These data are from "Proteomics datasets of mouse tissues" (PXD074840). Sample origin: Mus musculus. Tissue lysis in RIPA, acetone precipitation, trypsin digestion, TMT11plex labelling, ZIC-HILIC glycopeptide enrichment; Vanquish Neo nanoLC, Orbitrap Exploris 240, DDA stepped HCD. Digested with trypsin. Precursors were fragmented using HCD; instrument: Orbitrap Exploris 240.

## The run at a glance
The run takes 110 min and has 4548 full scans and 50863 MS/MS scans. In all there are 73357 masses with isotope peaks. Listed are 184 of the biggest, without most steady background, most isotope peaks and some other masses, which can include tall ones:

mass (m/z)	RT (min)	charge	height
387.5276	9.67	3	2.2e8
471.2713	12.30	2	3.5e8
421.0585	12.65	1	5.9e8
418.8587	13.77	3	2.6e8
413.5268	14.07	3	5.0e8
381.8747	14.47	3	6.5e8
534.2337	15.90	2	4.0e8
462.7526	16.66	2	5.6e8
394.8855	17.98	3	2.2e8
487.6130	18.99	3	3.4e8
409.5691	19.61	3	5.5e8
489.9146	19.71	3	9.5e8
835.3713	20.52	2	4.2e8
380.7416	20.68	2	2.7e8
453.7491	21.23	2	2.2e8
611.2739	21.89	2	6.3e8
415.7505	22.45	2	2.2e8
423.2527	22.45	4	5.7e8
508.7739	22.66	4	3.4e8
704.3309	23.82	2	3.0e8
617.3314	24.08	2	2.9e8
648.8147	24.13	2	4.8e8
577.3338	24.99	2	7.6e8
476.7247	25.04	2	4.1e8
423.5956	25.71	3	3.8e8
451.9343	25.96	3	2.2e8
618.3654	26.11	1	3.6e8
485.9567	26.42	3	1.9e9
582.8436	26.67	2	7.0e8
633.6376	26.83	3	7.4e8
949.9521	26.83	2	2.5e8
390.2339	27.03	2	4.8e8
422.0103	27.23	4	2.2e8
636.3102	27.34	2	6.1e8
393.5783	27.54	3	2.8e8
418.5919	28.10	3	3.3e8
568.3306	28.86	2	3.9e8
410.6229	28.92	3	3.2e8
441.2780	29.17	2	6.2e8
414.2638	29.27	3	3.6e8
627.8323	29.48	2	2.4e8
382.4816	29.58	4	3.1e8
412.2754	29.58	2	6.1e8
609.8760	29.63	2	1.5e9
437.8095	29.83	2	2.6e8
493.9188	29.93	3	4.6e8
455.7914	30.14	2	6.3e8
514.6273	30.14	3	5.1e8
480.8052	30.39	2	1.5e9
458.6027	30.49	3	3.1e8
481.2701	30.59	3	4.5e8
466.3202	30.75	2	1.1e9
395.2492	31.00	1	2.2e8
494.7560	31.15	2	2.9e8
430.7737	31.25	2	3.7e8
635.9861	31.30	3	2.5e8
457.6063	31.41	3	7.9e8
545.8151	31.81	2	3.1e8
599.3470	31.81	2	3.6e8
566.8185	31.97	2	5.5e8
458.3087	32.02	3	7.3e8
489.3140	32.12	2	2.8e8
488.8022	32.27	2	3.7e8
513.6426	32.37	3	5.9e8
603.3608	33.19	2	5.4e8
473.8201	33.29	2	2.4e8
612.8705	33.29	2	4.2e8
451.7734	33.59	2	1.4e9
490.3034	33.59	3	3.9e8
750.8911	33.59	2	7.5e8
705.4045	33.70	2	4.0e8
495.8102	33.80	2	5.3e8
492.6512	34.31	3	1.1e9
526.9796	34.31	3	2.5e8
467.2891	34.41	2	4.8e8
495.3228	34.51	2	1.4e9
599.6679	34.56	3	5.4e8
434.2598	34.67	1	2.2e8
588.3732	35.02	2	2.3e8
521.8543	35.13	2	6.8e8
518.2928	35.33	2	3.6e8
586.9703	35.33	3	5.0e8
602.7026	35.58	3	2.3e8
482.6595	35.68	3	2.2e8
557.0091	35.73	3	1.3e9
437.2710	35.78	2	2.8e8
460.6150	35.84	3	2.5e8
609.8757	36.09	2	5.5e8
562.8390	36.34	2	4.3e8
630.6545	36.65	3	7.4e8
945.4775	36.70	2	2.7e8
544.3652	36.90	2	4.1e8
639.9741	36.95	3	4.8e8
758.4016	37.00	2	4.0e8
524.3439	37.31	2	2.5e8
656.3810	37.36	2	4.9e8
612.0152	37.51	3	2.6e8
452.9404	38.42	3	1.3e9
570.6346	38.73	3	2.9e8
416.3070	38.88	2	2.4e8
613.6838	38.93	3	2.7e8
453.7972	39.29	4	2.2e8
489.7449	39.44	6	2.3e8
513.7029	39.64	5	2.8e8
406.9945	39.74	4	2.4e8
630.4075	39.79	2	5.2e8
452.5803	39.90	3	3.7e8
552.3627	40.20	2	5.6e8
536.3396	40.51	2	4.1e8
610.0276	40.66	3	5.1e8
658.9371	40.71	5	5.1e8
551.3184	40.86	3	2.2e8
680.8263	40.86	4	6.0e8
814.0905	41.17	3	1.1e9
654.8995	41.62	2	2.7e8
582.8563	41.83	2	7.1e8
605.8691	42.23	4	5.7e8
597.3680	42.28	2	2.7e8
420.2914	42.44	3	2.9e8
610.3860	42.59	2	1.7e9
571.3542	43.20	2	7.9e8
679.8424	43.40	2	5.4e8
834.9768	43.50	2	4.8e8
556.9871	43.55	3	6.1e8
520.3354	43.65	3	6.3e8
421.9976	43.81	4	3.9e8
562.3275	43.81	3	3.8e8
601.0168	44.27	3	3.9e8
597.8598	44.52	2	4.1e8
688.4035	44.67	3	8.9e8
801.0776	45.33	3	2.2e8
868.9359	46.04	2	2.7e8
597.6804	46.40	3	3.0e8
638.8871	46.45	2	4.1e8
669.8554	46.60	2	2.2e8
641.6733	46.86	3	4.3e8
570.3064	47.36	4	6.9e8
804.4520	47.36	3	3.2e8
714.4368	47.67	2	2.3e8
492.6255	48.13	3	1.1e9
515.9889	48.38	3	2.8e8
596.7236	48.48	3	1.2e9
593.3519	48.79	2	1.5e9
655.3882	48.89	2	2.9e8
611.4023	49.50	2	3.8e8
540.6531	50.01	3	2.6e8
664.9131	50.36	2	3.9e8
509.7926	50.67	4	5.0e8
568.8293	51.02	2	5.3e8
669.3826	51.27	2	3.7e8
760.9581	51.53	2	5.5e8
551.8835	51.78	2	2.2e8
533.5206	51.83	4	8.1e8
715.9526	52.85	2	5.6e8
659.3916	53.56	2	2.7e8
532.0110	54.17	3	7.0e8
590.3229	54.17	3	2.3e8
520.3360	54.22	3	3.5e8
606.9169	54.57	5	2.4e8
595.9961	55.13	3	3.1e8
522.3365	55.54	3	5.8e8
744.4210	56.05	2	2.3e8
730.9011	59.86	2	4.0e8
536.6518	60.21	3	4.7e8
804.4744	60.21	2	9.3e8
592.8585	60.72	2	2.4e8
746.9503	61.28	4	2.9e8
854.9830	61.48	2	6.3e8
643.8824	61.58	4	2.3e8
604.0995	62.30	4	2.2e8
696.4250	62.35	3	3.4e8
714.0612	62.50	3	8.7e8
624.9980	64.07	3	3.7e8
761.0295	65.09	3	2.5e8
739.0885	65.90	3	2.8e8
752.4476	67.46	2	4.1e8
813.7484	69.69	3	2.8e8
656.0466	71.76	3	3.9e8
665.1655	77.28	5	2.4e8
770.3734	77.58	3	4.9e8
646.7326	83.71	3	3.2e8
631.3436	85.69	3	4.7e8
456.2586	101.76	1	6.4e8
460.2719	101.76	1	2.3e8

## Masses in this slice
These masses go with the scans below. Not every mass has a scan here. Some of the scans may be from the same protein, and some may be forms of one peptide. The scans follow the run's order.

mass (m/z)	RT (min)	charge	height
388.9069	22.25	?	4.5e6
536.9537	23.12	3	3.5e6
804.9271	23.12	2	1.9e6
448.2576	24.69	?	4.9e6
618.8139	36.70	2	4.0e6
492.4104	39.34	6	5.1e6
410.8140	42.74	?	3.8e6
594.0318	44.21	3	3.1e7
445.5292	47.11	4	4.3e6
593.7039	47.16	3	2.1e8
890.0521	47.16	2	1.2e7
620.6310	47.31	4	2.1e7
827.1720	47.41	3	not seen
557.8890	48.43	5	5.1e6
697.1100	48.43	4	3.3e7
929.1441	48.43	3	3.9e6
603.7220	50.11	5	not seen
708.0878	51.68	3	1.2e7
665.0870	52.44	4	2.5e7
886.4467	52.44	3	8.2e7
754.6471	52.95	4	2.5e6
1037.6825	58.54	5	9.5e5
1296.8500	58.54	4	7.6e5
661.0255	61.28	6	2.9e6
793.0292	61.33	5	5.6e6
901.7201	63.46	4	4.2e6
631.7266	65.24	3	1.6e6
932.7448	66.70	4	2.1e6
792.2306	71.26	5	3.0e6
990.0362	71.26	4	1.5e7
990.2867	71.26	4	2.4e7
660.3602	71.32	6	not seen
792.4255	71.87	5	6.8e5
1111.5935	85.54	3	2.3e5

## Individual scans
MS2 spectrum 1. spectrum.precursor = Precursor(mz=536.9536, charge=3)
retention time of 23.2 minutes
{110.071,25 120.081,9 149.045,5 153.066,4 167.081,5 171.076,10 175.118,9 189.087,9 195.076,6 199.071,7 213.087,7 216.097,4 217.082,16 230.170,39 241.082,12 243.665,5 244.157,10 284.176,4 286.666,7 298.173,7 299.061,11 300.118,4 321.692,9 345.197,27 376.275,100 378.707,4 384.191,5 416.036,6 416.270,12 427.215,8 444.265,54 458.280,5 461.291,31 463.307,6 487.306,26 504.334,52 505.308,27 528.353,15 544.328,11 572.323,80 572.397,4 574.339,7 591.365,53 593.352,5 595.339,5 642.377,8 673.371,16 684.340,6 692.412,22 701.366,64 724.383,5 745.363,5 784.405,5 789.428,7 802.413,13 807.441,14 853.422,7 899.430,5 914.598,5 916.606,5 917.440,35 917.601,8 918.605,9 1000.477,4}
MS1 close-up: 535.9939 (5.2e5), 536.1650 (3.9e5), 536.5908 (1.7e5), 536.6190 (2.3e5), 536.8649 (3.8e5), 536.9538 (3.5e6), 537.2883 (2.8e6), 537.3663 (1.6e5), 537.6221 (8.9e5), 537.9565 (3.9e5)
Peak annotations: 171.08 = internal-TS-H2O, 189.09 = internal-TS, 199.07 = internal-TD-H2O, 216.10 = internal-SQ, 217.08 = internal-TD, 230.17 = tag ion, 244.16 = y2-NH3++, 345.20 = b1, 376.28 = y1, 416.27 = a2, 444.27 = b2, 487.31 = y2-NH3, 504.33 = y2, 544.33 = a3, 572.32 = b3, 574.34 = y3-NH3, 591.37 = y3, 673.37 = a4, 684.34 = b4-NH3, 692.41 = y4, 701.37 = b4, 784.41 = b5-H2O, 789.43 = y5-H2O, 802.41 = b5, 807.44 = y5, 899.43 = b6-H2O, 917.44 = b6, 1000.48 = b7-H2O
Candidate: [TMT6plex]-DVQETDTSQK[TMT6plex], probability 0.99

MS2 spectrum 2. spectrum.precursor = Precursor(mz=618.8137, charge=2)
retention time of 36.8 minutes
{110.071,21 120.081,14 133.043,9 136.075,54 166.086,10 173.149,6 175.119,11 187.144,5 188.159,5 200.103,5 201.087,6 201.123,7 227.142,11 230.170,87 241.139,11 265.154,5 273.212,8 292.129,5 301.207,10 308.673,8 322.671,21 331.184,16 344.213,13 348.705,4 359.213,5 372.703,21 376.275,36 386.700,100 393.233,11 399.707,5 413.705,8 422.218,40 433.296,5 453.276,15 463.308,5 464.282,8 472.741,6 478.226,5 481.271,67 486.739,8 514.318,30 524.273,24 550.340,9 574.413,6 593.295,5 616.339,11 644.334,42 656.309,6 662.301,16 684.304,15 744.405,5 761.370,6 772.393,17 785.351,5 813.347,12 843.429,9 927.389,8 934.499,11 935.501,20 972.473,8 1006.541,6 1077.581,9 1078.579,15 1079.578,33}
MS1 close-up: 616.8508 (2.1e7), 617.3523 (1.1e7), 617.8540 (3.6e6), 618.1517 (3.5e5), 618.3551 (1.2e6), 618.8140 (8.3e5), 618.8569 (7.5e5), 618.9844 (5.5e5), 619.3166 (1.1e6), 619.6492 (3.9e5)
Peak annotations: 110.07 = immonium H, 120.08 = immonium F, 136.08 = immonium Y, 166.09 = y1, 200.10 = internal-QA, 201.09 = internal-AE, 230.17 = tag ion, 265.15 = y2, 292.13 = internal-YQ, 344.21 = b1, 386.70 = b4++, 413.71 = b5-NH3++, 422.22 = b5++, 453.28 = a2, 478.23 = b6-NH3++, 481.27 = b2, 486.74 = b6++, 593.30 = y5, 616.34 = a3, 644.33 = b3, 772.39 = b4, 843.43 = b5, 972.47 = b6
Candidate: [TMT6plex]-NHYQAEVF, probability 0.99

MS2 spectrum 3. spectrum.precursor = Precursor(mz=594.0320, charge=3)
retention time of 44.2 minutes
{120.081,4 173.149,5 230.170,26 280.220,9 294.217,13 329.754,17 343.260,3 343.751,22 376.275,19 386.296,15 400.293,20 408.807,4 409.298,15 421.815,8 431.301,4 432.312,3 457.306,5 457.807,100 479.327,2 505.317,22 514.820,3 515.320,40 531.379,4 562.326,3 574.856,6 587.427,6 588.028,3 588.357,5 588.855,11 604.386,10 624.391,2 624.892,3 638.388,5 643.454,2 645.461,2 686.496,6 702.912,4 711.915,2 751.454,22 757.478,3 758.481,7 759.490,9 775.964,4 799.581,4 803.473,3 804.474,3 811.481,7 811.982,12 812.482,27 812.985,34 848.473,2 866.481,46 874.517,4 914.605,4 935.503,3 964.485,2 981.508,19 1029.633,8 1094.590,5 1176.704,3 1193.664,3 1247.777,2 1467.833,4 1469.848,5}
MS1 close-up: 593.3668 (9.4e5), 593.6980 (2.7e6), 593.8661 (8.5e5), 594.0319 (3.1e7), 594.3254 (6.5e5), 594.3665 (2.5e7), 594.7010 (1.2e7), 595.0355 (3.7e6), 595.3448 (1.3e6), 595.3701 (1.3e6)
Peak annotations: 120.08 = immonium F, 230.17 = tag ion, 294.22 = b1++, 343.75 = b2++, 376.28 = y1, 400.29 = b3++, 457.81 = b4++, 505.32 = y2, 515.32 = b5++, 587.43 = b1, 588.03 = precursor-H2O+++, 588.36 = precursor-NH3+++, 588.86 = b6++, 604.39 = y3, 638.39 = b7++, 686.50 = b2, 702.91 = b8++, 751.45 = y4, 799.58 = b3, 848.47 = y5-H2O, 866.48 = y5, 914.61 = b4, 964.49 = y6-NH3, 981.51 = y6, 1029.63 = b5, 1094.59 = y7, 1176.70 = b6, 1193.66 = y8
Candidate: [TMT6plex]-K[TMT6plex]VIN[Deamidated]DFVEK[TMT6plex], probability 0.99

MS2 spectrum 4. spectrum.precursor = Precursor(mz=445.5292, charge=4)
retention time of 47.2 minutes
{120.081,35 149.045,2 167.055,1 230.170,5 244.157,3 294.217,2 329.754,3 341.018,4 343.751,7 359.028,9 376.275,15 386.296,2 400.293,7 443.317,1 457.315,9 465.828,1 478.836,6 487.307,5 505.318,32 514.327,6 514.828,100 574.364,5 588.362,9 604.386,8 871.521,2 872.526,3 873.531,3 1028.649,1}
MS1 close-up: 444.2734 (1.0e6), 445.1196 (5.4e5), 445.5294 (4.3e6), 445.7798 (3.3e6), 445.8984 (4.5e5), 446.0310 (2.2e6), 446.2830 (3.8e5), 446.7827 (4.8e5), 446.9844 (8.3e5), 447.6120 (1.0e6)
Relative to scan 3, the neutral mass is about 0.99 Da lighter. Shared peaks include scan 3's b1++, b2++, b3++, y1, y2 and y3. Shifted by that mass, divided by the ion's charge: scan 3's b4++ to 457.32, b5 to 1028.65, b5++ to 514.83, b6++ to 588.36.
Peak annotations: 120.08 = immonium F, 230.17 = tag ion, 244.16 = y2-H2O++, 294.22 = b1++, 343.75 = b2++, 376.28 = y1, 400.29 = b3++, 457.32 = b4++, 487.31 = y2-H2O, 505.32 = y2, 514.83 = b5++, 588.36 = b6++, 604.39 = y3, 1028.65 = b5
Candidate: [TMT6plex]-K[TMT6plex]VINDFVEK[TMT6plex], probability 0.99

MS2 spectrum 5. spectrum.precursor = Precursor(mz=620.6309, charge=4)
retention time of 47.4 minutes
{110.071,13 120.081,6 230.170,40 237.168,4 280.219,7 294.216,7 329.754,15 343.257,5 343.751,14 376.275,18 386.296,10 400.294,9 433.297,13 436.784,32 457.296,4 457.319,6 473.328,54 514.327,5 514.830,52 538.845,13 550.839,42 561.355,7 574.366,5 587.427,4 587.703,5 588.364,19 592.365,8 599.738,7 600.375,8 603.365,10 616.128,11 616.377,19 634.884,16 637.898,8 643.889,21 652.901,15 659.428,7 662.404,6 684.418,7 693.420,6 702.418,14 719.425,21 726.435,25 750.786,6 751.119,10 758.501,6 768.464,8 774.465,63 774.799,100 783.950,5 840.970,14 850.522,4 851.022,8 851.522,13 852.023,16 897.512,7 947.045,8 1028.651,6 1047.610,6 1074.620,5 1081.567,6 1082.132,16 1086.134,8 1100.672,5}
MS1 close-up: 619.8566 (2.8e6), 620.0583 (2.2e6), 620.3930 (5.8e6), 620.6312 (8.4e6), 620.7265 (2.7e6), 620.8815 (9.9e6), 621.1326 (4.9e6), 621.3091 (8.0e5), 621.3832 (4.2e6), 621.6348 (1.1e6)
Relative to scan 4, the neutral mass is about 700.41 Da heavier. Shared peaks include scan 4's b1++, b2++, b3++, b4++, b5, b5++, b6++ and y1.
Peak annotations: 120.08 = immonium F, 230.17 = tag ion, 294.22 = b1++, 343.75 = b2++, 376.28 = y1, 400.29 = b3++, 433.30 = y2, 457.32 = b4++, 514.83 = b5++, 538.85 = y6++, 561.36 = y3, 587.43 = b1, 587.70 = b9+++, 588.36 = b6++, 603.37 = y7++, 616.13 = precursor-H2O++++, 616.38 = precursor-NH3++++, 637.90 = b7++, 643.89 = y8-H2O++, 652.90 = y8++, 662.40 = y4, 693.42 = b8-H2O++, 702.42 = b8++, 719.43 = y5, 726.44 = y9++, 783.95 = y10++, 840.97 = y11++, 897.51 = y12++, 947.05 = y13++, 1028.65 = b5
Candidate: [TMT6plex]-K[TMT6plex]VINDFVEK[TMT6plex]GTQGK[TMT6plex], probability 0.99

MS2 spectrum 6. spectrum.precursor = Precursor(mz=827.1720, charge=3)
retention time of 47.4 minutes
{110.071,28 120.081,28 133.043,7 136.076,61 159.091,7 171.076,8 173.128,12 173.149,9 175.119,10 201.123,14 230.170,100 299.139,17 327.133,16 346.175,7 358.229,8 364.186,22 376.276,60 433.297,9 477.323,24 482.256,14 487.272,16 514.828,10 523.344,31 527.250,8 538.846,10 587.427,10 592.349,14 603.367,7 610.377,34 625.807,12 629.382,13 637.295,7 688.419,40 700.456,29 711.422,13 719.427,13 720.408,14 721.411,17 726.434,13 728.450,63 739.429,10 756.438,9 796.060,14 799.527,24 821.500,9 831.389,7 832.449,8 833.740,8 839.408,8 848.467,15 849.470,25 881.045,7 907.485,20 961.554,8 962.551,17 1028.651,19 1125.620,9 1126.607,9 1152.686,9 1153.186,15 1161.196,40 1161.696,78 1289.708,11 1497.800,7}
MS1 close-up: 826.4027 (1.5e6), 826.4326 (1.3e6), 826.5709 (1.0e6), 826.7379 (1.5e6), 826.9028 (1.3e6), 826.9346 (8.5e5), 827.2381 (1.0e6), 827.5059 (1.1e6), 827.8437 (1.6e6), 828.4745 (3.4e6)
The same neutral mass as scan 5, in a different charge state and at about the same time. The peaks in common include scan 5's b5, b5++, y1, y2, y5, y6++, y7++ and y9++.
Peak annotations: 120.08 = immonium F, 230.17 = tag ion, 376.28 = y1, 433.30 = y2, 514.83 = b5++, 538.85 = y6++, 587.43 = b1, 603.37 = y7++, 629.38 = b7-NH3++, 719.43 = y5, 726.43 = y9++, 821.50 = precursor-NH3+++, 832.45 = y11-NH3++, 881.05 = b9++, 1028.65 = b5
Candidate: [TMT6plex]-K[TMT6plex]VINDFVEK[TMT6plex]GTQGK[TMT6plex], probability 0.99

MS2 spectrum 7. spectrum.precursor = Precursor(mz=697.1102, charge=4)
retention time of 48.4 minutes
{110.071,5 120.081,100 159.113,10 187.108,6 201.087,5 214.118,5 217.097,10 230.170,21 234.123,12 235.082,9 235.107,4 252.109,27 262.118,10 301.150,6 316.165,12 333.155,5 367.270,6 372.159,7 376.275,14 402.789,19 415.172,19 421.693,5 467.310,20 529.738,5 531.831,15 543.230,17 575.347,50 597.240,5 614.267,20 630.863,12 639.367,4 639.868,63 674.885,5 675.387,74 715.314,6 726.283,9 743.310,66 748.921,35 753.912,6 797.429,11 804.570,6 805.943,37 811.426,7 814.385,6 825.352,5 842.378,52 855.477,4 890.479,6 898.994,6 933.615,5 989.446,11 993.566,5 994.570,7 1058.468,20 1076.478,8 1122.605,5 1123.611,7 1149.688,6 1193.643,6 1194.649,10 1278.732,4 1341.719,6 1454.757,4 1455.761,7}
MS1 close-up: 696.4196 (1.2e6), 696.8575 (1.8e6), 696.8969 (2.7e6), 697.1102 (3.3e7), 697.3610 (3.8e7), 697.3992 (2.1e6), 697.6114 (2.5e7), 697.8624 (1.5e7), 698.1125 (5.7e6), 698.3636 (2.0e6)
Peak annotations: 110.07 = immonium H, 120.08 = immonium F, 159.11 = internal-SV-CO, 187.11 = internal-SV, 201.09 = internal-AE, 214.12 = internal-VN, 217.10 = internal-FS-H2O, 230.17 = tag ion, 234.12 = internal-NF-CO, 235.08 = b2-NH3, 235.11 = internal-FS, 252.11 = b2, 262.12 = internal-NF, 301.15 = internal-SVN, 333.16 = internal-NFA, 367.27 = y2++, 372.16 = b6++, 376.28 = y1, 402.79 = y3++, 415.17 = b3, 421.69 = b7++, 467.31 = y4++, 529.74 = b9-H2O++, 531.83 = y5++, 543.23 = b4, 575.35 = y6++, 597.24 = b5-NH3, 614.27 = b5, 630.86 = y7-H2O++, 639.87 = y7++, 675.39 = y8++, 715.31 = a6, 726.28 = b6-NH3, 743.31 = b6, 748.92 = y9++, 797.43 = y10-NH3++, 804.57 = y3, 805.94 = y10++, 814.39 = a7, 825.35 = b7-NH3, 842.38 = b7, 855.48 = y11++, 890.48 = y12-NH3++, 898.99 = y12++, 933.62 = y4, 989.45 = b8, 1058.47 = b9-H2O, 1076.48 = b9, 1149.69 = y6, 1278.73 = y7
Candidate: NHYQAEVFSVNFAESEEAK[TMT6plex]K[TMT6plex], probability 0.99

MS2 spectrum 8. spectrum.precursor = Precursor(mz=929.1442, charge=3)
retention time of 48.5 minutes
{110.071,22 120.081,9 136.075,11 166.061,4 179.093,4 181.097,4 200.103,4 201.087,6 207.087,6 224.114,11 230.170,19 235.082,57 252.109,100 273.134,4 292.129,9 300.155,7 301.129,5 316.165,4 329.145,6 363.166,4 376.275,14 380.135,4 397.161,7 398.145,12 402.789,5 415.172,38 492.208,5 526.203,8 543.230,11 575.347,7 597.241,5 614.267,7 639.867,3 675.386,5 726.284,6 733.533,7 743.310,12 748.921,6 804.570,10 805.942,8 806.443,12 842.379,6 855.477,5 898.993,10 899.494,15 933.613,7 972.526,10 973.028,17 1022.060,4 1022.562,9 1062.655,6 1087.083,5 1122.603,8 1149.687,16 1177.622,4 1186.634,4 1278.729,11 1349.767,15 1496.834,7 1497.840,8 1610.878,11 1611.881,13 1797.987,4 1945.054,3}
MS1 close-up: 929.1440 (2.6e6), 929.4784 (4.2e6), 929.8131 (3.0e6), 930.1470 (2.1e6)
The same neutral mass as scan 7, at another charge and at about the same time. Recurring here: that scan's y6++, y7, y7++, y8++, y9++, y10++, y11++ and y12++.
Peak annotations: 110.07 = immonium H, 120.08 = immonium F, 136.08 = immonium Y, 200.10 = internal-QA, 201.09 = internal-AE, 224.11 = a2, 230.17 = tag ion, 235.08 = b2-NH3, 252.11 = b2, 273.13 = internal-HY-CO, 292.13 = internal-YQ, 300.16 = internal-AEV, 301.13 = internal-HY, 329.15 = internal-QAE, 363.17 = internal-YQA, 376.28 = y1, 397.16 = b3-H2O, 398.15 = b3-NH3, 402.79 = y3++, 415.17 = b3, 492.21 = internal-YQAE, 526.20 = b4-NH3, 543.23 = b4, 575.35 = y6++, 597.24 = b5-NH3, 614.27 = b5, 639.87 = y7++, 675.39 = y8++, 726.28 = b6-NH3, 733.53 = y2, 743.31 = b6, 748.92 = y9++, 804.57 = y3, 805.94 = y10++, 806.44 = y10++ 13C, 842.38 = b7, 855.48 = y11++, 898.99 = y12++, 899.49 = y12++ 13C, 933.61 = y4, 972.53 = y13++, 973.03 = y13++ 13C, 1022.06 = y14++, 1022.56 = y14++ 13C, 1062.66 = y5, 1149.69 = y6, 1177.62 = y17-NH3++, 1278.73 = y7, 1349.77 = y8, 1496.83 = y9, 1497.84 = y9 13C, 1610.88 = y10, 1611.88 = y10 13C
Candidate: NHYQAEVFSVNFAESEEAK[TMT6plex]K[TMT6plex], probability 0.99

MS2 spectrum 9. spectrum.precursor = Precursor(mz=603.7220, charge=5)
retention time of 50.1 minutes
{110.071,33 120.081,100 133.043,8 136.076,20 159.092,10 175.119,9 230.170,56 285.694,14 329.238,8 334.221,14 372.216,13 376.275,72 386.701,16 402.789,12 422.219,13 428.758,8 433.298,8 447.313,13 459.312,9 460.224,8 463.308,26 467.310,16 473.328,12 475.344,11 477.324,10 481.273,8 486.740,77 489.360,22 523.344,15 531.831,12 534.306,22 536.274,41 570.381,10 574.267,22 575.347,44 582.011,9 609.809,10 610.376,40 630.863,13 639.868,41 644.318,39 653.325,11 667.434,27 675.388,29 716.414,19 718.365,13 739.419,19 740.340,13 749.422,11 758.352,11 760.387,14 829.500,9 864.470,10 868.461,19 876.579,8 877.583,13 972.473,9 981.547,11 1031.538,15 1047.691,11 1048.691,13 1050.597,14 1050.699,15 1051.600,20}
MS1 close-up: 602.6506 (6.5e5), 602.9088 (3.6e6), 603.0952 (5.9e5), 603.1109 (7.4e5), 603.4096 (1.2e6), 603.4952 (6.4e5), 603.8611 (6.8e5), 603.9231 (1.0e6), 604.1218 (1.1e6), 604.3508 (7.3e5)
Compared with scan 7, the neutral mass is about 229.16 Da heavier. Shared peaks include scan 7's y1, y3++, y4++, y5++, y6++, y7++ and y8++. Shifted by that mass, divided by the ion's charge: that scan's b2 to 481.27, b6 to 972.47, b6++ to 486.74, b7++ to 536.27.
Peak annotations: 110.07 = immonium H, 120.08 = immonium F, 136.08 = immonium Y, 230.17 = tag ion, 376.28 = y1, 386.70 = b4++, 402.79 = y3++, 422.22 = b5++, 467.31 = y4++, 481.27 = b2, 486.74 = b6++, 531.83 = y5++, 536.27 = b7++, 575.35 = y6++, 609.81 = b8++, 630.86 = y7-H2O++, 639.87 = y7++, 644.32 = b9-H2O++, 653.33 = b9++, 675.39 = y8++, 972.47 = b6
Candidate: [TMT6plex]-NHYQAEVFSVNFAESEEAK[TMT6plex]K[TMT6plex], probability 0.98

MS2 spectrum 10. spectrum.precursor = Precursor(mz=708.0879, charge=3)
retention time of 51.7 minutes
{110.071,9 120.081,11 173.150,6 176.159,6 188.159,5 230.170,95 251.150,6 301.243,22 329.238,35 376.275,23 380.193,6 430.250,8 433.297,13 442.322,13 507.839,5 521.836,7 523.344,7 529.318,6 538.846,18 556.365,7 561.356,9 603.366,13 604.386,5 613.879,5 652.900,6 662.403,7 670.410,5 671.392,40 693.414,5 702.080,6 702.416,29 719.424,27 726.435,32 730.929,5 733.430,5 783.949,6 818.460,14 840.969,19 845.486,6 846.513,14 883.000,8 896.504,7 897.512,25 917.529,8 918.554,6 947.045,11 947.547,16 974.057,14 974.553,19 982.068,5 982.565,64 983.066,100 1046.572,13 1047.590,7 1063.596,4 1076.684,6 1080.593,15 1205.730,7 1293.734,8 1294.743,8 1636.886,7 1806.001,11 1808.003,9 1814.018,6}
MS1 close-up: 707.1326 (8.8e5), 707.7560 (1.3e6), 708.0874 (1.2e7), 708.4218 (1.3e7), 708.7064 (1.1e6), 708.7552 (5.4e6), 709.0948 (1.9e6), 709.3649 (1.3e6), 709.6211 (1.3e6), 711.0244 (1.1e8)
Relative to scan 6, the neutral mass is about 357.25 Da lighter. The peaks in common include that scan's y1, y2, y5, y6++, y7++ and y9++. Shifted by that mass, divided by the ion's charge: scan 6's b5 to 671.39 (b4 here), b9++ to 702.42 (b8++ here).
Peak annotations: 120.08 = immonium F, 230.17 = tag ion, 301.24 = a1, 329.24 = b1, 376.28 = y1, 433.30 = y2, 442.32 = b2, 538.85 = y6++, 556.37 = b3, 561.36 = y3, 603.37 = y7++, 652.90 = y8++, 662.40 = y4, 671.39 = b4, 693.41 = b8-H2O++, 702.08 = precursor-H2O+++, 702.42 = b8++, 719.42 = y5, 726.44 = y9++, 730.93 = b9++, 783.95 = y10++, 818.46 = b5, 840.97 = y11++, 845.49 = b11++, 897.51 = y12++, 917.53 = b6, 1046.57 = b7, 1076.68 = y6, 1205.73 = y7
Candidate: [TMT6plex]-VINDFVEK[TMT6plex]GTQGK[TMT6plex], probability 0.99

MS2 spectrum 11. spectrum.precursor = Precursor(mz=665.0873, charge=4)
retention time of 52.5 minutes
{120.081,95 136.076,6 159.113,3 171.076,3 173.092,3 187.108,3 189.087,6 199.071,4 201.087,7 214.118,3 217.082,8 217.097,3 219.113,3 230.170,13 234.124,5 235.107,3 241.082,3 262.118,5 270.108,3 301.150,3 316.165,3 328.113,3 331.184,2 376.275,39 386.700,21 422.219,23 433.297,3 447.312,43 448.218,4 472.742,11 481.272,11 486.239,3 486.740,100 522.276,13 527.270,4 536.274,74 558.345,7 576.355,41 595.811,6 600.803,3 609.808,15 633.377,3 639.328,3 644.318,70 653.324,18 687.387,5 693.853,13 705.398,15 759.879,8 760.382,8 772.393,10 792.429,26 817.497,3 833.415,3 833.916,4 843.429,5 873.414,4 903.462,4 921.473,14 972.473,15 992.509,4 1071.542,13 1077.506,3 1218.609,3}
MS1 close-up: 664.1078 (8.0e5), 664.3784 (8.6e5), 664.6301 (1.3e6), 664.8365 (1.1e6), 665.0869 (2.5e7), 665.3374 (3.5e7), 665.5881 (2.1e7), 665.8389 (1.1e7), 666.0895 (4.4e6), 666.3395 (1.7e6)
Against scan 9, this peptide measures about 357.25 Da lighter. The peaks in common include scan 9's b4++, b5++, b6, b6++, b7++, b8++, b9++ and y1.
Peak annotations: 120.08 = immonium F, 136.08 = immonium Y, 159.11 = internal-SV-CO, 173.09 = internal-AE-CO, 187.11 = internal-SV, 189.09 = internal-ES-CO, 199.07 = internal-ES-H2O, 201.09 = internal-AE, 214.12 = internal-VN, 217.08 = internal-ES, 217.10 = internal-FS-H2O, 219.11 = internal-FA, 230.17 = tag ion, 234.12 = internal-NF-CO, 235.11 = internal-FS, 262.12 = internal-NF, 301.15 = internal-SVN, 376.28 = y1, 386.70 = b4++, 422.22 = b5++, 447.31 = y2, 448.22 = internal-FSVN, 481.27 = b2, 486.74 = b6++, 527.27 = b7-H2O++, 536.27 = b7++, 558.35 = y3-H2O, 576.36 = y3, 600.80 = b8-H2O++, 609.81 = b8++, 644.32 = b9-H2O++, 653.32 = b9++, 687.39 = y4-H2O, 693.85 = b10-H2O++, 705.40 = y4, 759.88 = b11++, 760.38 = b11++ 13C, 772.39 = b4, 792.43 = y5, 833.42 = b12++, 833.92 = b12++ 13C, 843.43 = b5, 903.46 = y6-H2O, 921.47 = y6, 972.47 = b6, 992.51 = y7, 1071.54 = b7, 1218.61 = b8
Candidate: [TMT6plex]-NHYQAEVFSVNFAESEEAK[TMT6plex], probability 0.99

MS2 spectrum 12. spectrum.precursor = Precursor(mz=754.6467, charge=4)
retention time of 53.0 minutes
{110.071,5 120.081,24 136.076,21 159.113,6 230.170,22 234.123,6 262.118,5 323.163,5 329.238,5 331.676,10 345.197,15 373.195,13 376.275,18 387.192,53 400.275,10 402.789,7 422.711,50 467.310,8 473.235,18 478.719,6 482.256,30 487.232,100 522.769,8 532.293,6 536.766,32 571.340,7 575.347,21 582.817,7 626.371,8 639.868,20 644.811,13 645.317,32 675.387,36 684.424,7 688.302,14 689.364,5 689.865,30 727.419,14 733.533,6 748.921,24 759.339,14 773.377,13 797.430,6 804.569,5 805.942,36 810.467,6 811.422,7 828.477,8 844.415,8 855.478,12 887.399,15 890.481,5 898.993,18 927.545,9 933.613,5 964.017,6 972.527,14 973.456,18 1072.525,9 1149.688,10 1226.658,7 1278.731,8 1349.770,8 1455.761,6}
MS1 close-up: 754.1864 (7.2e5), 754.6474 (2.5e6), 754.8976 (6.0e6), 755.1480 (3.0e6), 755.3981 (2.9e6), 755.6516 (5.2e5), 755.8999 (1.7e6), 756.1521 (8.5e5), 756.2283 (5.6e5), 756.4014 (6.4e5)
Relative to scan 9, this peptide measures about 0.98 Da heavier. The peaks in common include scan 9's y1, y3++, y4++, y6++, y7++ and y8++. Shifted by that mass, divided by the ion's charge: that scan's b2 to 482.26, b4++ to 387.19, b5++ to 422.71, b6 to 973.46, b6++ to 487.23.
Peak annotations: 110.07 = immonium H, 120.08 = immonium F, 136.08 = immonium Y, 230.17 = tag ion, 234.12 = internal-NF-CO, 262.12 = internal-NF, 323.16 = b3++, 345.20 = b1, 376.28 = y1, 387.19 = b4++, 402.79 = y3++, 422.71 = b5++, 467.31 = y4++, 478.72 = b6-NH3++, 482.26 = b2, 487.23 = b6++, 536.77 = b7++, 575.35 = y6++, 639.87 = y7++, 644.81 = b9-H2O++, 645.32 = b3, 675.39 = y8++, 733.53 = y2, 748.92 = y9++, 773.38 = b4, 797.43 = y10-NH3++, 804.57 = y3, 805.94 = y10++, 844.42 = b5, 855.48 = y11++, 890.48 = y12-NH3++, 898.99 = y12++, 933.61 = y4, 964.02 = y13-NH3++, 972.53 = y13++, 973.46 = b6, 1072.53 = b7, 1149.69 = y6, 1278.73 = y7, 1349.77 = y8
Candidate: [TMT6plex]-N[Deamidated]HYQAEVFSVNFAESEEAK[TMT6plex]K[TMT6plex], probability 0.99

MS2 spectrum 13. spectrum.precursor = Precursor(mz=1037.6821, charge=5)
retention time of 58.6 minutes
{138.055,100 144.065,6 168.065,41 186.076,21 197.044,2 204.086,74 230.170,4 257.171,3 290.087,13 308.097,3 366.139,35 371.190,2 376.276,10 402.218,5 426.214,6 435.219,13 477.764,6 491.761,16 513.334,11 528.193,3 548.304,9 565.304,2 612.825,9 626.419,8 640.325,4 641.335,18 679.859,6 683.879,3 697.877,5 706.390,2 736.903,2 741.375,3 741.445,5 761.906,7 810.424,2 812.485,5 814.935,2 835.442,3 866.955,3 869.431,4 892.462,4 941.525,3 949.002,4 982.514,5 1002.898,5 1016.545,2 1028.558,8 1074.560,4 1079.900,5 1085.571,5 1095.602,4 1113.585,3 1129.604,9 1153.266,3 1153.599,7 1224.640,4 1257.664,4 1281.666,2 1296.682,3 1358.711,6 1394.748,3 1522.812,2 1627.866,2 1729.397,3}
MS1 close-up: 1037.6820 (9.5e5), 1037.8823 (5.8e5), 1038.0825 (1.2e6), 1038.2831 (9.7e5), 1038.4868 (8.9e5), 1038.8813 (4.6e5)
Peak annotations: 138.06 = ox HexNAc fragment, 144.07 = ox HexNAc fragment, 168.07 = ox HexNAc-2H2O, 186.08 = ox HexNAc-H2O, 204.09 = ox HexNAc, 230.17 = tag ion, 257.17 = y2++, 290.09 = ox NeuGc-H2O, 308.10 = ox NeuGc, 366.14 = ox HexHexNAc, 371.19 = b5++, 376.28 = y1, 402.22 = b2, 426.21 = b6-H2O++, 435.22 = b6++, 491.76 = b7++, 513.33 = y2, 528.19 = ox Hex2HexNAc, 548.30 = b8++, 565.30 = y8++, 612.83 = b9++, 626.42 = y3, 640.33 = b4, 641.34 = b10++, 679.86 = y10++, 697.88 = b11++, 741.38 = b5, 741.45 = y4, 761.91 = b12++, 812.49 = y5, 835.44 = b13++, 866.96 = y13++, 869.43 = b6, 892.46 = b14++, 941.53 = y6, 949.00 = b15++, 982.51 = b7, 1028.56 = y7, 1085.57 = Y0+++, 1095.60 = b8, 1129.60 = y8, 1153.27 = Y1+++, 1153.60 = Y1+++ 13C, 1224.64 = b9, 1257.66 = y9, 1281.67 = b10, 1358.71 = y10, 1394.75 = b11, 1522.81 = b12, 1627.87 = Y0++, 1729.40 = Y1++
Candidate: [TMT6plex]-GDTHTQILEGLQFN[Glycan:HexNAc4Hex5NeuGc1]LTQTSEADIHK[TMT6plex], probability 0.90

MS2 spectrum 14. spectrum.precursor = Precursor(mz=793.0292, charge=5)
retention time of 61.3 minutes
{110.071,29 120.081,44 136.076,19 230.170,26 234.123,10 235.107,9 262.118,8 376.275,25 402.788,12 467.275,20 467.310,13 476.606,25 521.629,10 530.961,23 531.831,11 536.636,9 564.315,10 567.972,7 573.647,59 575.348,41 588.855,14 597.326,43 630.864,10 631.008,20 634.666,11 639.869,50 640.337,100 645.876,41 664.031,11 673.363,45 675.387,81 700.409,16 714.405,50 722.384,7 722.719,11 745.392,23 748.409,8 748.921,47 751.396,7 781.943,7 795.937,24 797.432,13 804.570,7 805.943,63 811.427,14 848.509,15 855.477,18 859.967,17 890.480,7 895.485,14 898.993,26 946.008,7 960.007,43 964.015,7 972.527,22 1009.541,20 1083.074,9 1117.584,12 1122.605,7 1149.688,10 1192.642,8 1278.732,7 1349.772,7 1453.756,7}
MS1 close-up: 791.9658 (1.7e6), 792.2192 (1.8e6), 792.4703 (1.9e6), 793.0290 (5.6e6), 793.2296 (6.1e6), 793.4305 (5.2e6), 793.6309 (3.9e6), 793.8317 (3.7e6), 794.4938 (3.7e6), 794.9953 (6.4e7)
Relative to scan 9, the neutral mass is about 946.54 Da heavier. Recurring here: that scan's y1, y3++, y4++, y5++, y6++, y7++ and y8++. Moved by the same mass, divided by the ion's charge: scan 9's b4++ to 859.97 (b10++ here), b5++ to 895.49 (b11++ here), b6++ to 960.01 (b12++ here), b7++ to 1009.54 (b13++ here), b8++ to 1083.07 (b14++ here).
Peak annotations: 110.07 = immonium H, 120.08 = immonium F, 136.08 = immonium Y, 230.17 = tag ion, 234.12 = internal-NF-CO, 235.11 = internal-FS, 262.12 = internal-NF, 376.28 = y1, 402.79 = y3++, 467.31 = y4++, 476.61 = b8+++, 530.96 = b9+++, 531.83 = y5++, 573.65 = b10+++, 575.35 = y6++, 588.86 = b6++, 597.33 = b11+++, 630.86 = y7-H2O++, 639.87 = y7++, 640.34 = b12+++, 645.88 = b7++, 673.36 = b13+++, 675.39 = y8++, 714.41 = b8++, 722.38 = b14+++, 722.72 = b14+++ 13C, 748.41 = b4, 748.92 = y9++, 751.40 = b15+++, 795.94 = b9++, 797.43 = y10-NH3++, 804.57 = y3, 805.94 = y10++, 855.48 = y11++, 859.97 = b10++, 890.48 = y12-NH3++, 895.49 = b11++, 898.99 = y12++, 960.01 = b12++, 964.02 = y13-NH3++, 972.53 = y13++, 1009.54 = b13++, 1083.07 = b14++, 1117.58 = b15-H2O++, 1149.69 = y6, 1278.73 = y7, 1349.77 = y8
Candidate: [TMT6plex]-FLEEAK[TMT6plex]NHYQAEVFSVNFAESEEAK[TMT6plex]K[TMT6plex], probability 0.99

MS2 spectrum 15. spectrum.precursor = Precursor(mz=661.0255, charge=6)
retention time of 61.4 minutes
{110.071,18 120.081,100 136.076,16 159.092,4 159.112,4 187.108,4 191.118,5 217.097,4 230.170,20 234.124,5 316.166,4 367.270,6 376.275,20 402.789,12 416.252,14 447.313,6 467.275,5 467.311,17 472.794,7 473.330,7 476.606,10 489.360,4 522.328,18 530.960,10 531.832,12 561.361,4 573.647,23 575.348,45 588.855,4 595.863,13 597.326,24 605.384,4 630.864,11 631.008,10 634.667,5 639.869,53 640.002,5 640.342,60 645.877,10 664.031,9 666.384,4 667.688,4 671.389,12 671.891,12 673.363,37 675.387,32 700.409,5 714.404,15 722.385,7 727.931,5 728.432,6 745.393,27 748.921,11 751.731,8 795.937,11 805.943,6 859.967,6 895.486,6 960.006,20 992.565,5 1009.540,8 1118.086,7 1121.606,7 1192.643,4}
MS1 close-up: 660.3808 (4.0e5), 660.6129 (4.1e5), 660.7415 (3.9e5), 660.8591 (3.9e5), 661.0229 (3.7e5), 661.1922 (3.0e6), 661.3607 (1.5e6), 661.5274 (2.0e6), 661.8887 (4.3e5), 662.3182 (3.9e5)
Same neutral mass as scan 14, at another charge and at about the same time. Shared peaks include scan 14's y3++, y4++, y5++, y6++, y7++, y8++, y9++ and y10++.
Peak annotations: 110.07 = immonium H, 120.08 = immonium F, 136.08 = immonium Y, 159.11 = internal-SV-CO, 187.11 = internal-SV, 230.17 = tag ion, 367.27 = y2++, 376.28 = y1, 402.79 = y3++, 467.31 = y4++, 476.61 = b8+++, 530.96 = b9+++, 531.83 = y5++, 573.65 = b10+++, 575.35 = y6++, 588.86 = b6++, 597.33 = b11+++, 630.86 = y7-H2O++, 639.87 = y7++, 640.34 = b12+++, 645.88 = b7++, 666.38 = y8-H2O++, 673.36 = b13+++, 675.39 = y8++, 714.40 = b8++, 722.39 = b14+++, 748.92 = y9++, 795.94 = b9++, 805.94 = y10++, 859.97 = b10++, 895.49 = b11++, 960.01 = b12++, 1009.54 = b13++, 1118.09 = b15-NH3++
Candidate: [TMT6plex]-FLEEAK[TMT6plex]NHYQAEVFSVNFAESEEAK[TMT6plex]K[TMT6plex], probability 0.99

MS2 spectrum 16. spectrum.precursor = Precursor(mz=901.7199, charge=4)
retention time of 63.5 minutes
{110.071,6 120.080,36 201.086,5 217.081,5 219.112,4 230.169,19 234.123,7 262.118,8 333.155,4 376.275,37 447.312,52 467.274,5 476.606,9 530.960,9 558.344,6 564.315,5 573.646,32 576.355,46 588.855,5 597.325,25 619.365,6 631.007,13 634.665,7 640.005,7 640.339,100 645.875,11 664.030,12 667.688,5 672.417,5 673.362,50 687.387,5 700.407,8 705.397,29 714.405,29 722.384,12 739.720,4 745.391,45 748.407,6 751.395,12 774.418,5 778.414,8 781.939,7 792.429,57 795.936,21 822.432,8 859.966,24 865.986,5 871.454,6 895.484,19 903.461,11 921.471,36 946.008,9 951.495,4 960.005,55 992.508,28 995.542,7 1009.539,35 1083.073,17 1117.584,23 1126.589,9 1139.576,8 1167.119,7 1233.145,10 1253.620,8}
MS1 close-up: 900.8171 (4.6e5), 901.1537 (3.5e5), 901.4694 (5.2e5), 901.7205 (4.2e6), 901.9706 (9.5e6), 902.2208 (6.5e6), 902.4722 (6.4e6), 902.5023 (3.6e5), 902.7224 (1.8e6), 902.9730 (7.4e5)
Compared with scan 15, this peptide measures about 357.26 Da lighter. Recurring here: that scan's b11++, b11+++, b12++, b12+++, b13++, b13+++, b14+++ and y1.
Peak annotations: 110.07 = immonium H, 120.08 = immonium F, 201.09 = internal-EA, 217.08 = internal-ES, 219.11 = internal-FA, 230.17 = tag ion, 234.12 = internal-NF-CO, 262.12 = internal-NF, 333.16 = internal-NFA, 376.28 = y1, 447.31 = y2, 476.61 = b8+++, 530.96 = b9+++, 558.34 = y3-H2O, 573.65 = b10+++, 576.36 = y3, 588.86 = b6++, 597.33 = b11+++, 619.37 = b3, 640.34 = b12+++, 645.88 = b7++, 673.36 = b13+++, 687.39 = y4-H2O, 705.40 = y4, 714.41 = b8++, 722.38 = b14+++, 748.41 = b4, 751.40 = b15+++, 774.42 = y5-H2O, 792.43 = y5, 795.94 = b9++, 822.43 = b17+++, 859.97 = b10++, 871.45 = b18+++, 895.48 = b11++, 903.46 = y6-H2O, 921.47 = y6, 951.50 = b12-NH3++, 960.01 = b12++, 992.51 = y7, 1009.54 = b13++, 1083.07 = b14++, 1117.58 = b15-H2O++, 1126.59 = b15++, 1139.58 = y8, 1167.12 = b16-H2O++, 1233.15 = b17++, 1253.62 = y9
Candidate: [TMT6plex]-FLEEAK[TMT6plex]NHYQAEVFSVNFAESEEAK[TMT6plex], probability 0.99

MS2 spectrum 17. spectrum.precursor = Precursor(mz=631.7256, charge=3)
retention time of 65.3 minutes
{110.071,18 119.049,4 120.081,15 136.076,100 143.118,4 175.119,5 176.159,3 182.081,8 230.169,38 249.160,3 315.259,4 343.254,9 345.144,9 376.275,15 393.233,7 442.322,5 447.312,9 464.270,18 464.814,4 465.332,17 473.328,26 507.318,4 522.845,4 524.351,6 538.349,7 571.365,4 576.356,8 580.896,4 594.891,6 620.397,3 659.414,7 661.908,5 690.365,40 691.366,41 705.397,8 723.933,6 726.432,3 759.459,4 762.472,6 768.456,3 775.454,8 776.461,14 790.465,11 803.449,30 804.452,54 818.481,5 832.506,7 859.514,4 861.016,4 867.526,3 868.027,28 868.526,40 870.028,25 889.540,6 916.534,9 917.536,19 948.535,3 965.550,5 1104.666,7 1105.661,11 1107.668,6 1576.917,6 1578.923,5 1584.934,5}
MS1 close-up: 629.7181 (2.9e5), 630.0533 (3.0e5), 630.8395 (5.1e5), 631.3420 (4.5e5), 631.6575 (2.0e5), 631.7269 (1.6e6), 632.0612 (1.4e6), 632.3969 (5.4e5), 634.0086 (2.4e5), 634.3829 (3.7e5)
Peak annotations: 120.08 = immonium F, 230.17 = tag ion, 315.26 = a1, 343.25 = b1, 376.28 = y1, 442.32 = b2, 447.31 = y2, 464.81 = b4++, 538.35 = b5++, 571.37 = b3, 576.36 = y3, 594.89 = b6++, 659.41 = b7++, 661.91 = y7++, 705.40 = y4, 723.93 = b8++, 726.43 = y8++, 759.46 = b9++, 818.48 = y5, 965.55 = y6
Candidate: [TMT6plex]-LVEK[TMT6plex]FLEEAK[TMT6plex], probability 0.99

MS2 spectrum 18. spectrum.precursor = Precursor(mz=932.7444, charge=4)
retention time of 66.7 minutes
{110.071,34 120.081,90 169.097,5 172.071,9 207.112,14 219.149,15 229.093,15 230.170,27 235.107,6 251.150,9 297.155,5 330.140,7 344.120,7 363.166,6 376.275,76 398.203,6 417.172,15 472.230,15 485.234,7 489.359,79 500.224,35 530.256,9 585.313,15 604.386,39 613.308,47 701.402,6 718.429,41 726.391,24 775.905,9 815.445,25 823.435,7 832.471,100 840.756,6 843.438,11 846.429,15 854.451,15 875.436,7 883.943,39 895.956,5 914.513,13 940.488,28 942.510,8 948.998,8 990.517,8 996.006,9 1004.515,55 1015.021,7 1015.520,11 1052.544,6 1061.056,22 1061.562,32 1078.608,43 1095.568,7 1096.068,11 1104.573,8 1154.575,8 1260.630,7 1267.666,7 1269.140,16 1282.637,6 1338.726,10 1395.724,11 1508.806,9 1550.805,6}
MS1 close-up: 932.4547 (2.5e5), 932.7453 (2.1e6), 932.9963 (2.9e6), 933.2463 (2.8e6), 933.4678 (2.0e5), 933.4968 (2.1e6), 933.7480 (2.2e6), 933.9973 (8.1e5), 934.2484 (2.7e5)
Peak annotations: 110.07 = immonium H, 120.08 = immonium F, 172.07 = internal-GN, 207.11 = a2, 229.09 = internal-NN, 230.17 = tag ion, 235.11 = b2, 251.15 = internal-HL, 330.14 = internal-TGNG, 344.12 = internal-NND, 363.17 = b3, 376.28 = y1, 472.23 = a4, 489.36 = y2, 500.22 = b4, 585.31 = a5, 604.39 = y3, 613.31 = b5, 701.40 = y4-NH3, 718.43 = y4, 726.39 = b6, 775.91 = b13++, 815.45 = y5-NH3, 832.47 = y5, 846.43 = b23+++, 854.45 = b7, 875.44 = b15-NH3++, 883.94 = b15++, 914.51 = y6-NH3, 940.49 = b16++, 996.01 = b17-NH3++, 1004.52 = b17++, 1052.54 = b18-NH3++, 1061.06 = b18++, 1061.56 = b18++ 13C, 1078.61 = y7, 1095.57 = b19-H2O++, 1096.07 = b19-NH3++, 1104.57 = b19++, 1260.63 = b23-NH3++, 1269.14 = b23++, 1338.73 = b11, 1550.81 = b13
Candidate: SFQHLLQTLNRPDSELQLSTGNGLFVNNDLK[TMT6plex], probability 0.99

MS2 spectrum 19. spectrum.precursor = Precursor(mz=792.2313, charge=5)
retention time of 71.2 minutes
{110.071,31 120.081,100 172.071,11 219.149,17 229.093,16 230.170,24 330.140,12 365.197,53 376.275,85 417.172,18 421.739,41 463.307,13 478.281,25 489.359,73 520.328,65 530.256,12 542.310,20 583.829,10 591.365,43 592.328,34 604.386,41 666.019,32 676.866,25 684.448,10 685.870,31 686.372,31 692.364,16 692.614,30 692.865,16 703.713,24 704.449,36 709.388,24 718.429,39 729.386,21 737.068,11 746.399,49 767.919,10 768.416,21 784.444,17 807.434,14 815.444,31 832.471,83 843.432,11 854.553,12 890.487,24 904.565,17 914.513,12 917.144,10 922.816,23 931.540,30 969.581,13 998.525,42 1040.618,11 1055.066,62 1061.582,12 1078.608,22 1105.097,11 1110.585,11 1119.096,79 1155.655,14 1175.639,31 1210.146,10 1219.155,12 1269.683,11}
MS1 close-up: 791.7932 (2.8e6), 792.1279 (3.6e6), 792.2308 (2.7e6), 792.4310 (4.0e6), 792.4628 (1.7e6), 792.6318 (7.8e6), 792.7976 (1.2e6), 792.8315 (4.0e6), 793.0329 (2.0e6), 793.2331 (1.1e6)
Relative to scan 18, the neutral mass is about 229.17 Da heavier. Shared peaks include scan 18's y1, y2, y3, y4, y5 and y7. Shifted by that mass, divided by the ion's charge: that scan's b3 to 592.33, b4 to 729.39, b13++ to 890.49, b15++ to 998.53, b16++ to 1055.07.
Peak annotations: 110.07 = immonium H, 120.08 = immonium F, 172.07 = internal-GN, 229.09 = internal-NN, 230.17 = tag ion, 330.14 = internal-TGNG, 365.20 = b4++, 376.28 = y1, 421.74 = b5++, 478.28 = b6++, 489.36 = y2, 542.31 = b7++, 583.83 = b8-H2O++, 592.33 = b3, 604.39 = y3, 666.02 = b15+++, 703.71 = b16+++, 718.43 = y4, 729.39 = b4, 746.40 = b17+++, 784.44 = b11++, 815.44 = y5-NH3, 832.47 = y5, 890.49 = b13++, 914.51 = y6-NH3, 922.82 = b23+++, 931.54 = y6, 998.53 = b15++, 1055.07 = b16++, 1061.58 = y7-NH3, 1078.61 = y7, 1110.59 = b17-NH3++, 1119.10 = b17++, 1175.64 = b18++, 1210.15 = b19-H2O++, 1219.16 = b19++, 1269.68 = b20++
Candidate: [TMT6plex]-SFQHLLQTLNRPDSELQLSTGNGLFVNNDLK[TMT6plex], probability 0.99

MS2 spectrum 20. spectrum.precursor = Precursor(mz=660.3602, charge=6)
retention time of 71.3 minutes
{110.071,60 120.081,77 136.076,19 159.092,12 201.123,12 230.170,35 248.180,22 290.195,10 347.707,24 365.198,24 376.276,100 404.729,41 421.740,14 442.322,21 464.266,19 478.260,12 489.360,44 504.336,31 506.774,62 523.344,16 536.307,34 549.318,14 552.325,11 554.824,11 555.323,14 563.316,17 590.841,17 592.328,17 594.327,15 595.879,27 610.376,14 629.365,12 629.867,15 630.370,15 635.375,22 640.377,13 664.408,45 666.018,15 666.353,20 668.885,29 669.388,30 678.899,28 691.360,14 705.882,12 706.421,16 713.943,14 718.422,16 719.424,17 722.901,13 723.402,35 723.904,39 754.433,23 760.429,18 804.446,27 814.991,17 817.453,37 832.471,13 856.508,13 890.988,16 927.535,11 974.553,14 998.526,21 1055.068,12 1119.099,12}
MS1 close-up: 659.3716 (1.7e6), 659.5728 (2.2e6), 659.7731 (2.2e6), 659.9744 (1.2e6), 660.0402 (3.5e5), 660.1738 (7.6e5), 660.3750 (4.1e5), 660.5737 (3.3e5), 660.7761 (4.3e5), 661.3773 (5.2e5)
The same neutral mass as scan 19, at another charge and at about the same time. The peaks in common include scan 19's b5++, b15++, b15+++, b16++, b17++, y1, y2 and y5.
Peak annotations: 110.07 = immonium H, 120.08 = immonium F, 230.17 = tag ion, 365.20 = b4++, 376.28 = y1, 421.74 = b5++, 464.27 = b2, 489.36 = y2, 592.33 = b3, 640.38 = b9-H2O++, 666.02 = b15+++, 666.35 = b15+++ 13C, 832.47 = y5, 998.53 = b15++, 1055.07 = b16++, 1119.10 = b17++
Candidate: [TMT6plex]-SFQHLLQTLNRPDSELQLSTGNGLFVNNDLK[TMT6plex], probability 0.90

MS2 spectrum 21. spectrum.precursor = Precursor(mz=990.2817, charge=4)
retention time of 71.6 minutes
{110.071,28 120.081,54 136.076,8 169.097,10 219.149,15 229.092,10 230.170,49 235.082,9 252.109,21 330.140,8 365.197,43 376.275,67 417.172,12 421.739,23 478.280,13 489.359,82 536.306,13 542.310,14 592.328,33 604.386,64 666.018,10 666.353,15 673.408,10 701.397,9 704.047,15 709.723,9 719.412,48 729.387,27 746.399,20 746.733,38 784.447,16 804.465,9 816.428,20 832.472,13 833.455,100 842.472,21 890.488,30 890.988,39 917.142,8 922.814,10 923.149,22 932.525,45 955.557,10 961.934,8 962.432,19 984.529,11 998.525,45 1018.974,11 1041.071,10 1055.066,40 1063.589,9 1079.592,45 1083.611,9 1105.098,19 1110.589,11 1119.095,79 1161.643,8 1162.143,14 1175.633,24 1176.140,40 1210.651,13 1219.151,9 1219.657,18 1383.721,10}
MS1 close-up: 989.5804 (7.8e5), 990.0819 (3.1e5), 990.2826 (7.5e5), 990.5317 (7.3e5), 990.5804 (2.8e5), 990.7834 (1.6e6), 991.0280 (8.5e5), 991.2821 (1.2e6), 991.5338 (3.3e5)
Relative to scan 19, the neutral mass is about 0.98 Da heavier. The peaks in common include scan 19's b17++, b17+++, b18++, b19++, b23+++, y1, y2 and y3. Shifted by that mass: that scan's y4 to 719.41, y5 to 833.46, y6 to 932.53, y7 to 1079.59.
Peak annotations: 110.07 = immonium H, 120.08 = immonium F, 229.09 = internal-GNG, 230.17 = tag ion, 330.14 = internal-TGNG, 365.20 = b4++, 376.28 = y1, 421.74 = b5++, 478.28 = b6++, 489.36 = y2, 542.31 = b7++, 592.33 = b3, 604.39 = y3, 666.02 = b15+++, 666.35 = b15+++ 13C, 701.40 = y4-H2O, 719.41 = y4, 729.39 = b4, 746.40 = b17+++, 746.73 = b17+++ 13C, 784.45 = b11++, 816.43 = y5-NH3, 833.46 = y5, 842.47 = b5, 890.49 = b13++, 890.99 = b13++ 13C, 922.81 = b23+++, 923.15 = b23+++ 13C, 932.53 = y6, 955.56 = b6, 998.53 = b15++, 1055.07 = b16++, 1079.59 = y7, 1083.61 = b7, 1110.59 = b17-NH3++, 1119.10 = b17++, 1175.63 = b18++, 1176.14 = b18++ 13C, 1210.65 = b19-NH3++, 1219.15 = b19++, 1219.66 = b19++ 13C, 1383.72 = b23++
Candidate: [TMT6plex]-SFQHLLQTLNRPDSELQLSTGNGLFVNN[Deamidated]DLK[TMT6plex], probability 0.98

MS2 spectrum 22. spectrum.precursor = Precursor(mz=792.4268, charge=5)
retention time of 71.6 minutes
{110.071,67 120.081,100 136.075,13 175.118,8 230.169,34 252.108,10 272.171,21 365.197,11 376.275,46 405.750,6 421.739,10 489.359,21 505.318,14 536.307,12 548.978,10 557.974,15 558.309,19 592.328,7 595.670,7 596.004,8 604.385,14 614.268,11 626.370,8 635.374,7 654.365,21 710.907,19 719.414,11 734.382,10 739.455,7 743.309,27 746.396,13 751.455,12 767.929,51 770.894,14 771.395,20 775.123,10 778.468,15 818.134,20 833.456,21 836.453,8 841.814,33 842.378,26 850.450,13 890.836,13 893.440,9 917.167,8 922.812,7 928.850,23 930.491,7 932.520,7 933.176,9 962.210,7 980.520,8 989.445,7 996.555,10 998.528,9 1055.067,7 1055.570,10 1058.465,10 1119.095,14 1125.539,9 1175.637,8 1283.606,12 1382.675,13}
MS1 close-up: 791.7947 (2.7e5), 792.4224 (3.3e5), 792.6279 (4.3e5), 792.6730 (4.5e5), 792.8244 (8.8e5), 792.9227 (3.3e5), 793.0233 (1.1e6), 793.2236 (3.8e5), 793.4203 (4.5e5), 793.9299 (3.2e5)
Same neutral mass as scan 21, at another charge and at about the same time. Shared peaks include scan 21's b18++, b23+++, y1, y2, y3, y4, y5 and y6.
Peak annotations: 110.07 = immonium H, 120.08 = immonium F, 230.17 = tag ion, 365.20 = b4++, 376.28 = y1, 421.74 = b5++, 489.36 = y2, 592.33 = b3, 604.39 = y3, 719.41 = y4, 746.40 = b17+++, 833.46 = y5, 922.81 = b23+++, 932.52 = y6, 998.53 = b15++, 1055.07 = b16++, 1055.57 = b16++ 13C, 1119.10 = b17++, 1175.64 = b18++
Candidate: [TMT6plex]-SFQHLLQTLNRPDSELQLSTGNGLFVNN[Deamidated]DLK[TMT6plex], probability 0.90

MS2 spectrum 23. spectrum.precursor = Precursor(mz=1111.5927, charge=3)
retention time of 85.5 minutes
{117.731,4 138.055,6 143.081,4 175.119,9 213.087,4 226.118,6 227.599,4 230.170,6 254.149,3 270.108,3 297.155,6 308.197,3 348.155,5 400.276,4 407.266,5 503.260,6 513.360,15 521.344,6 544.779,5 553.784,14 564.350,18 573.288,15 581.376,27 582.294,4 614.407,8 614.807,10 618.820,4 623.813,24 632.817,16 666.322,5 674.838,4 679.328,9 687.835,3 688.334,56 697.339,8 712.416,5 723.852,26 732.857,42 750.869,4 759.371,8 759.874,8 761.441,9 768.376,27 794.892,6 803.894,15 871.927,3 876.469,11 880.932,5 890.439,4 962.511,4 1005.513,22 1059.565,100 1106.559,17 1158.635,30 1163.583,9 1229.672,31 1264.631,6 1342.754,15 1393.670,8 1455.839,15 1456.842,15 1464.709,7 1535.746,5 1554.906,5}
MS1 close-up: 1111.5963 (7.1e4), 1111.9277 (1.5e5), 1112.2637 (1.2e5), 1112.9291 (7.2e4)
Peak annotations: 143.08 = internal-AA, 175.12 = y1, 230.17 = tag ion, 308.20 = internal-PPI, 348.16 = internal-PYS, 400.28 = b2, 407.27 = internal-PPIV, 513.36 = b3, 564.35 = y5-NH3, 581.38 = y5, 614.41 = b4, 712.42 = y6, 761.44 = b5, 876.47 = b6, 962.51 = y8, 1005.51 = b7, 1059.57 = y9, 1106.56 = b8, 1158.64 = y10, 1163.58 = b9, 1229.67 = y11, 1264.63 = b10, 1342.75 = y12, 1393.67 = b11, 1455.84 = y13, 1456.84 = y13 13C, 1464.71 = b12, 1535.75 = b13, 1554.91 = y14
Candidate: [TMT6plex]-AVLTM[Oxidation]DETGTEAAAATVLLAVPYSMPPIVR, probability 0.99

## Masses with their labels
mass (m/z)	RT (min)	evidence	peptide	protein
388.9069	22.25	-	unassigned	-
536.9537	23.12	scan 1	[TMT6plex]-DVQETDTSQK[TMT6plex]	Serpina1d (or a close relative)
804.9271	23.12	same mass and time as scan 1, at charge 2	[TMT6plex]-DVQETDTSQK[TMT6plex]	Serpina1d (or a close relative)
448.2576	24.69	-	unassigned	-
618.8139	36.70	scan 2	[TMT6plex]-NHYQAEVF	Serpina1d (or a close relative)
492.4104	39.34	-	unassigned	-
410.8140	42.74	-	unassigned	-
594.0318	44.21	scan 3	[TMT6plex]-K[TMT6plex]VIN[Deamidated]DFVEK[TMT6plex]	Serpina1d (or a close relative)
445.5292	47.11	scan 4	[TMT6plex]-K[TMT6plex]VINDFVEK[TMT6plex]	Serpina1d (or a close relative)
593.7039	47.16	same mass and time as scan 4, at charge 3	[TMT6plex]-K[TMT6plex]VINDFVEK[TMT6plex]	Serpina1d (or a close relative)
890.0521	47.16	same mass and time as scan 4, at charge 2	[TMT6plex]-K[TMT6plex]VINDFVEK[TMT6plex]	Serpina1d (or a close relative)
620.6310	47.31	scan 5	[TMT6plex]-K[TMT6plex]VINDFVEK[TMT6plex]GTQGK[TMT6plex]	Serpina1d (or a close relative)
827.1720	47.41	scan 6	[TMT6plex]-K[TMT6plex]VINDFVEK[TMT6plex]GTQGK[TMT6plex]	Serpina1d (or a close relative)
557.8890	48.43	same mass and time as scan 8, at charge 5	NHYQAEVFSVNFAESEEAK[TMT6plex]K[TMT6plex]	Serpina1d (or a close relative)
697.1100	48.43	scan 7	NHYQAEVFSVNFAESEEAK[TMT6plex]K[TMT6plex]	Serpina1d (or a close relative)
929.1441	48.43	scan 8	NHYQAEVFSVNFAESEEAK[TMT6plex]K[TMT6plex]	Serpina1d (or a close relative)
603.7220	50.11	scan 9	[TMT6plex]-NHYQAEVFSVNFAESEEAK[TMT6plex]K[TMT6plex]	Serpina1d (or a close relative)
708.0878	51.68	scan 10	[TMT6plex]-VINDFVEK[TMT6plex]GTQGK[TMT6plex]	Serpina1d (or a close relative)
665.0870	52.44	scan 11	[TMT6plex]-NHYQAEVFSVNFAESEEAK[TMT6plex]	Serpina1d (or a close relative)
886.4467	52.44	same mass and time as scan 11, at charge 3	[TMT6plex]-NHYQAEVFSVNFAESEEAK[TMT6plex]	Serpina1d (or a close relative)
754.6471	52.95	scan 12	[TMT6plex]-N[Deamidated]HYQAEVFSVNFAESEEAK[TMT6plex]K[TMT6plex]	Serpina1d (or a close relative)
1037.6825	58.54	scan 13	[TMT6plex]-GDTHTQILEGLQFN[Glycan:HexNAc4Hex5NeuGc1]LTQTSEADIHK[TMT6plex]	Serpina1d (or a close relative)
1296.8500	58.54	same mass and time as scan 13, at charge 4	[TMT6plex]-GDTHTQILEGLQFN[Glycan:HexNAc4Hex5NeuGc1]LTQTSEADIHK[TMT6plex]	Serpina1d (or a close relative)
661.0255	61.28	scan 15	[TMT6plex]-FLEEAK[TMT6plex]NHYQAEVFSVNFAESEEAK[TMT6plex]K[TMT6plex]	Serpina1d (or a close relative)
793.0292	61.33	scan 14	[TMT6plex]-FLEEAK[TMT6plex]NHYQAEVFSVNFAESEEAK[TMT6plex]K[TMT6plex]	Serpina1d (or a close relative)
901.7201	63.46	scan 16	[TMT6plex]-FLEEAK[TMT6plex]NHYQAEVFSVNFAESEEAK[TMT6plex]	Serpina1d (or a close relative)
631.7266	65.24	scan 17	[TMT6plex]-LVEK[TMT6plex]FLEEAK[TMT6plex]	Serpina1d (or a close relative)
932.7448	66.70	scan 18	SFQHLLQTLNRPDSELQLSTGNGLFVNNDLK[TMT6plex]	Serpina1d (or a close relative)
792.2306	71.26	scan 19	[TMT6plex]-SFQHLLQTLNRPDSELQLSTGNGLFVNNDLK[TMT6plex]	Serpina1d (or a close relative)
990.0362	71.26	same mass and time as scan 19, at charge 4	[TMT6plex]-SFQHLLQTLNRPDSELQLSTGNGLFVNNDLK[TMT6plex]	Serpina1d (or a close relative)
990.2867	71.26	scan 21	[TMT6plex]-SFQHLLQTLNRPDSELQLSTGNGLFVNN[Deamidated]DLK[TMT6plex]	Serpina1d (or a close relative)
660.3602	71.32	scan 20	[TMT6plex]-SFQHLLQTLNRPDSELQLSTGNGLFVNNDLK[TMT6plex]	Serpina1d (or a close relative)
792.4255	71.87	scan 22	[TMT6plex]-SFQHLLQTLNRPDSELQLSTGNGLFVNN[Deamidated]DLK[TMT6plex]	Serpina1d (or a close relative)
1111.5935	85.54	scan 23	[TMT6plex]-AVLTM[Oxidation]DETGTEAAAATVLLAVPYSMPPIVR	a variant or close relative of Serpina1d

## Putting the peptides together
- Scans 1, 2, 3, 4, 5, 6, 7, 8, 9, 10, 11, 12, 13, 14, 15, 16, 17, 18, 19, 20, 21, 22 and 23: 13 peptides of Alpha-1-antitrypsin 1-4 (Serpina1d, Q00897) or of its close relatives.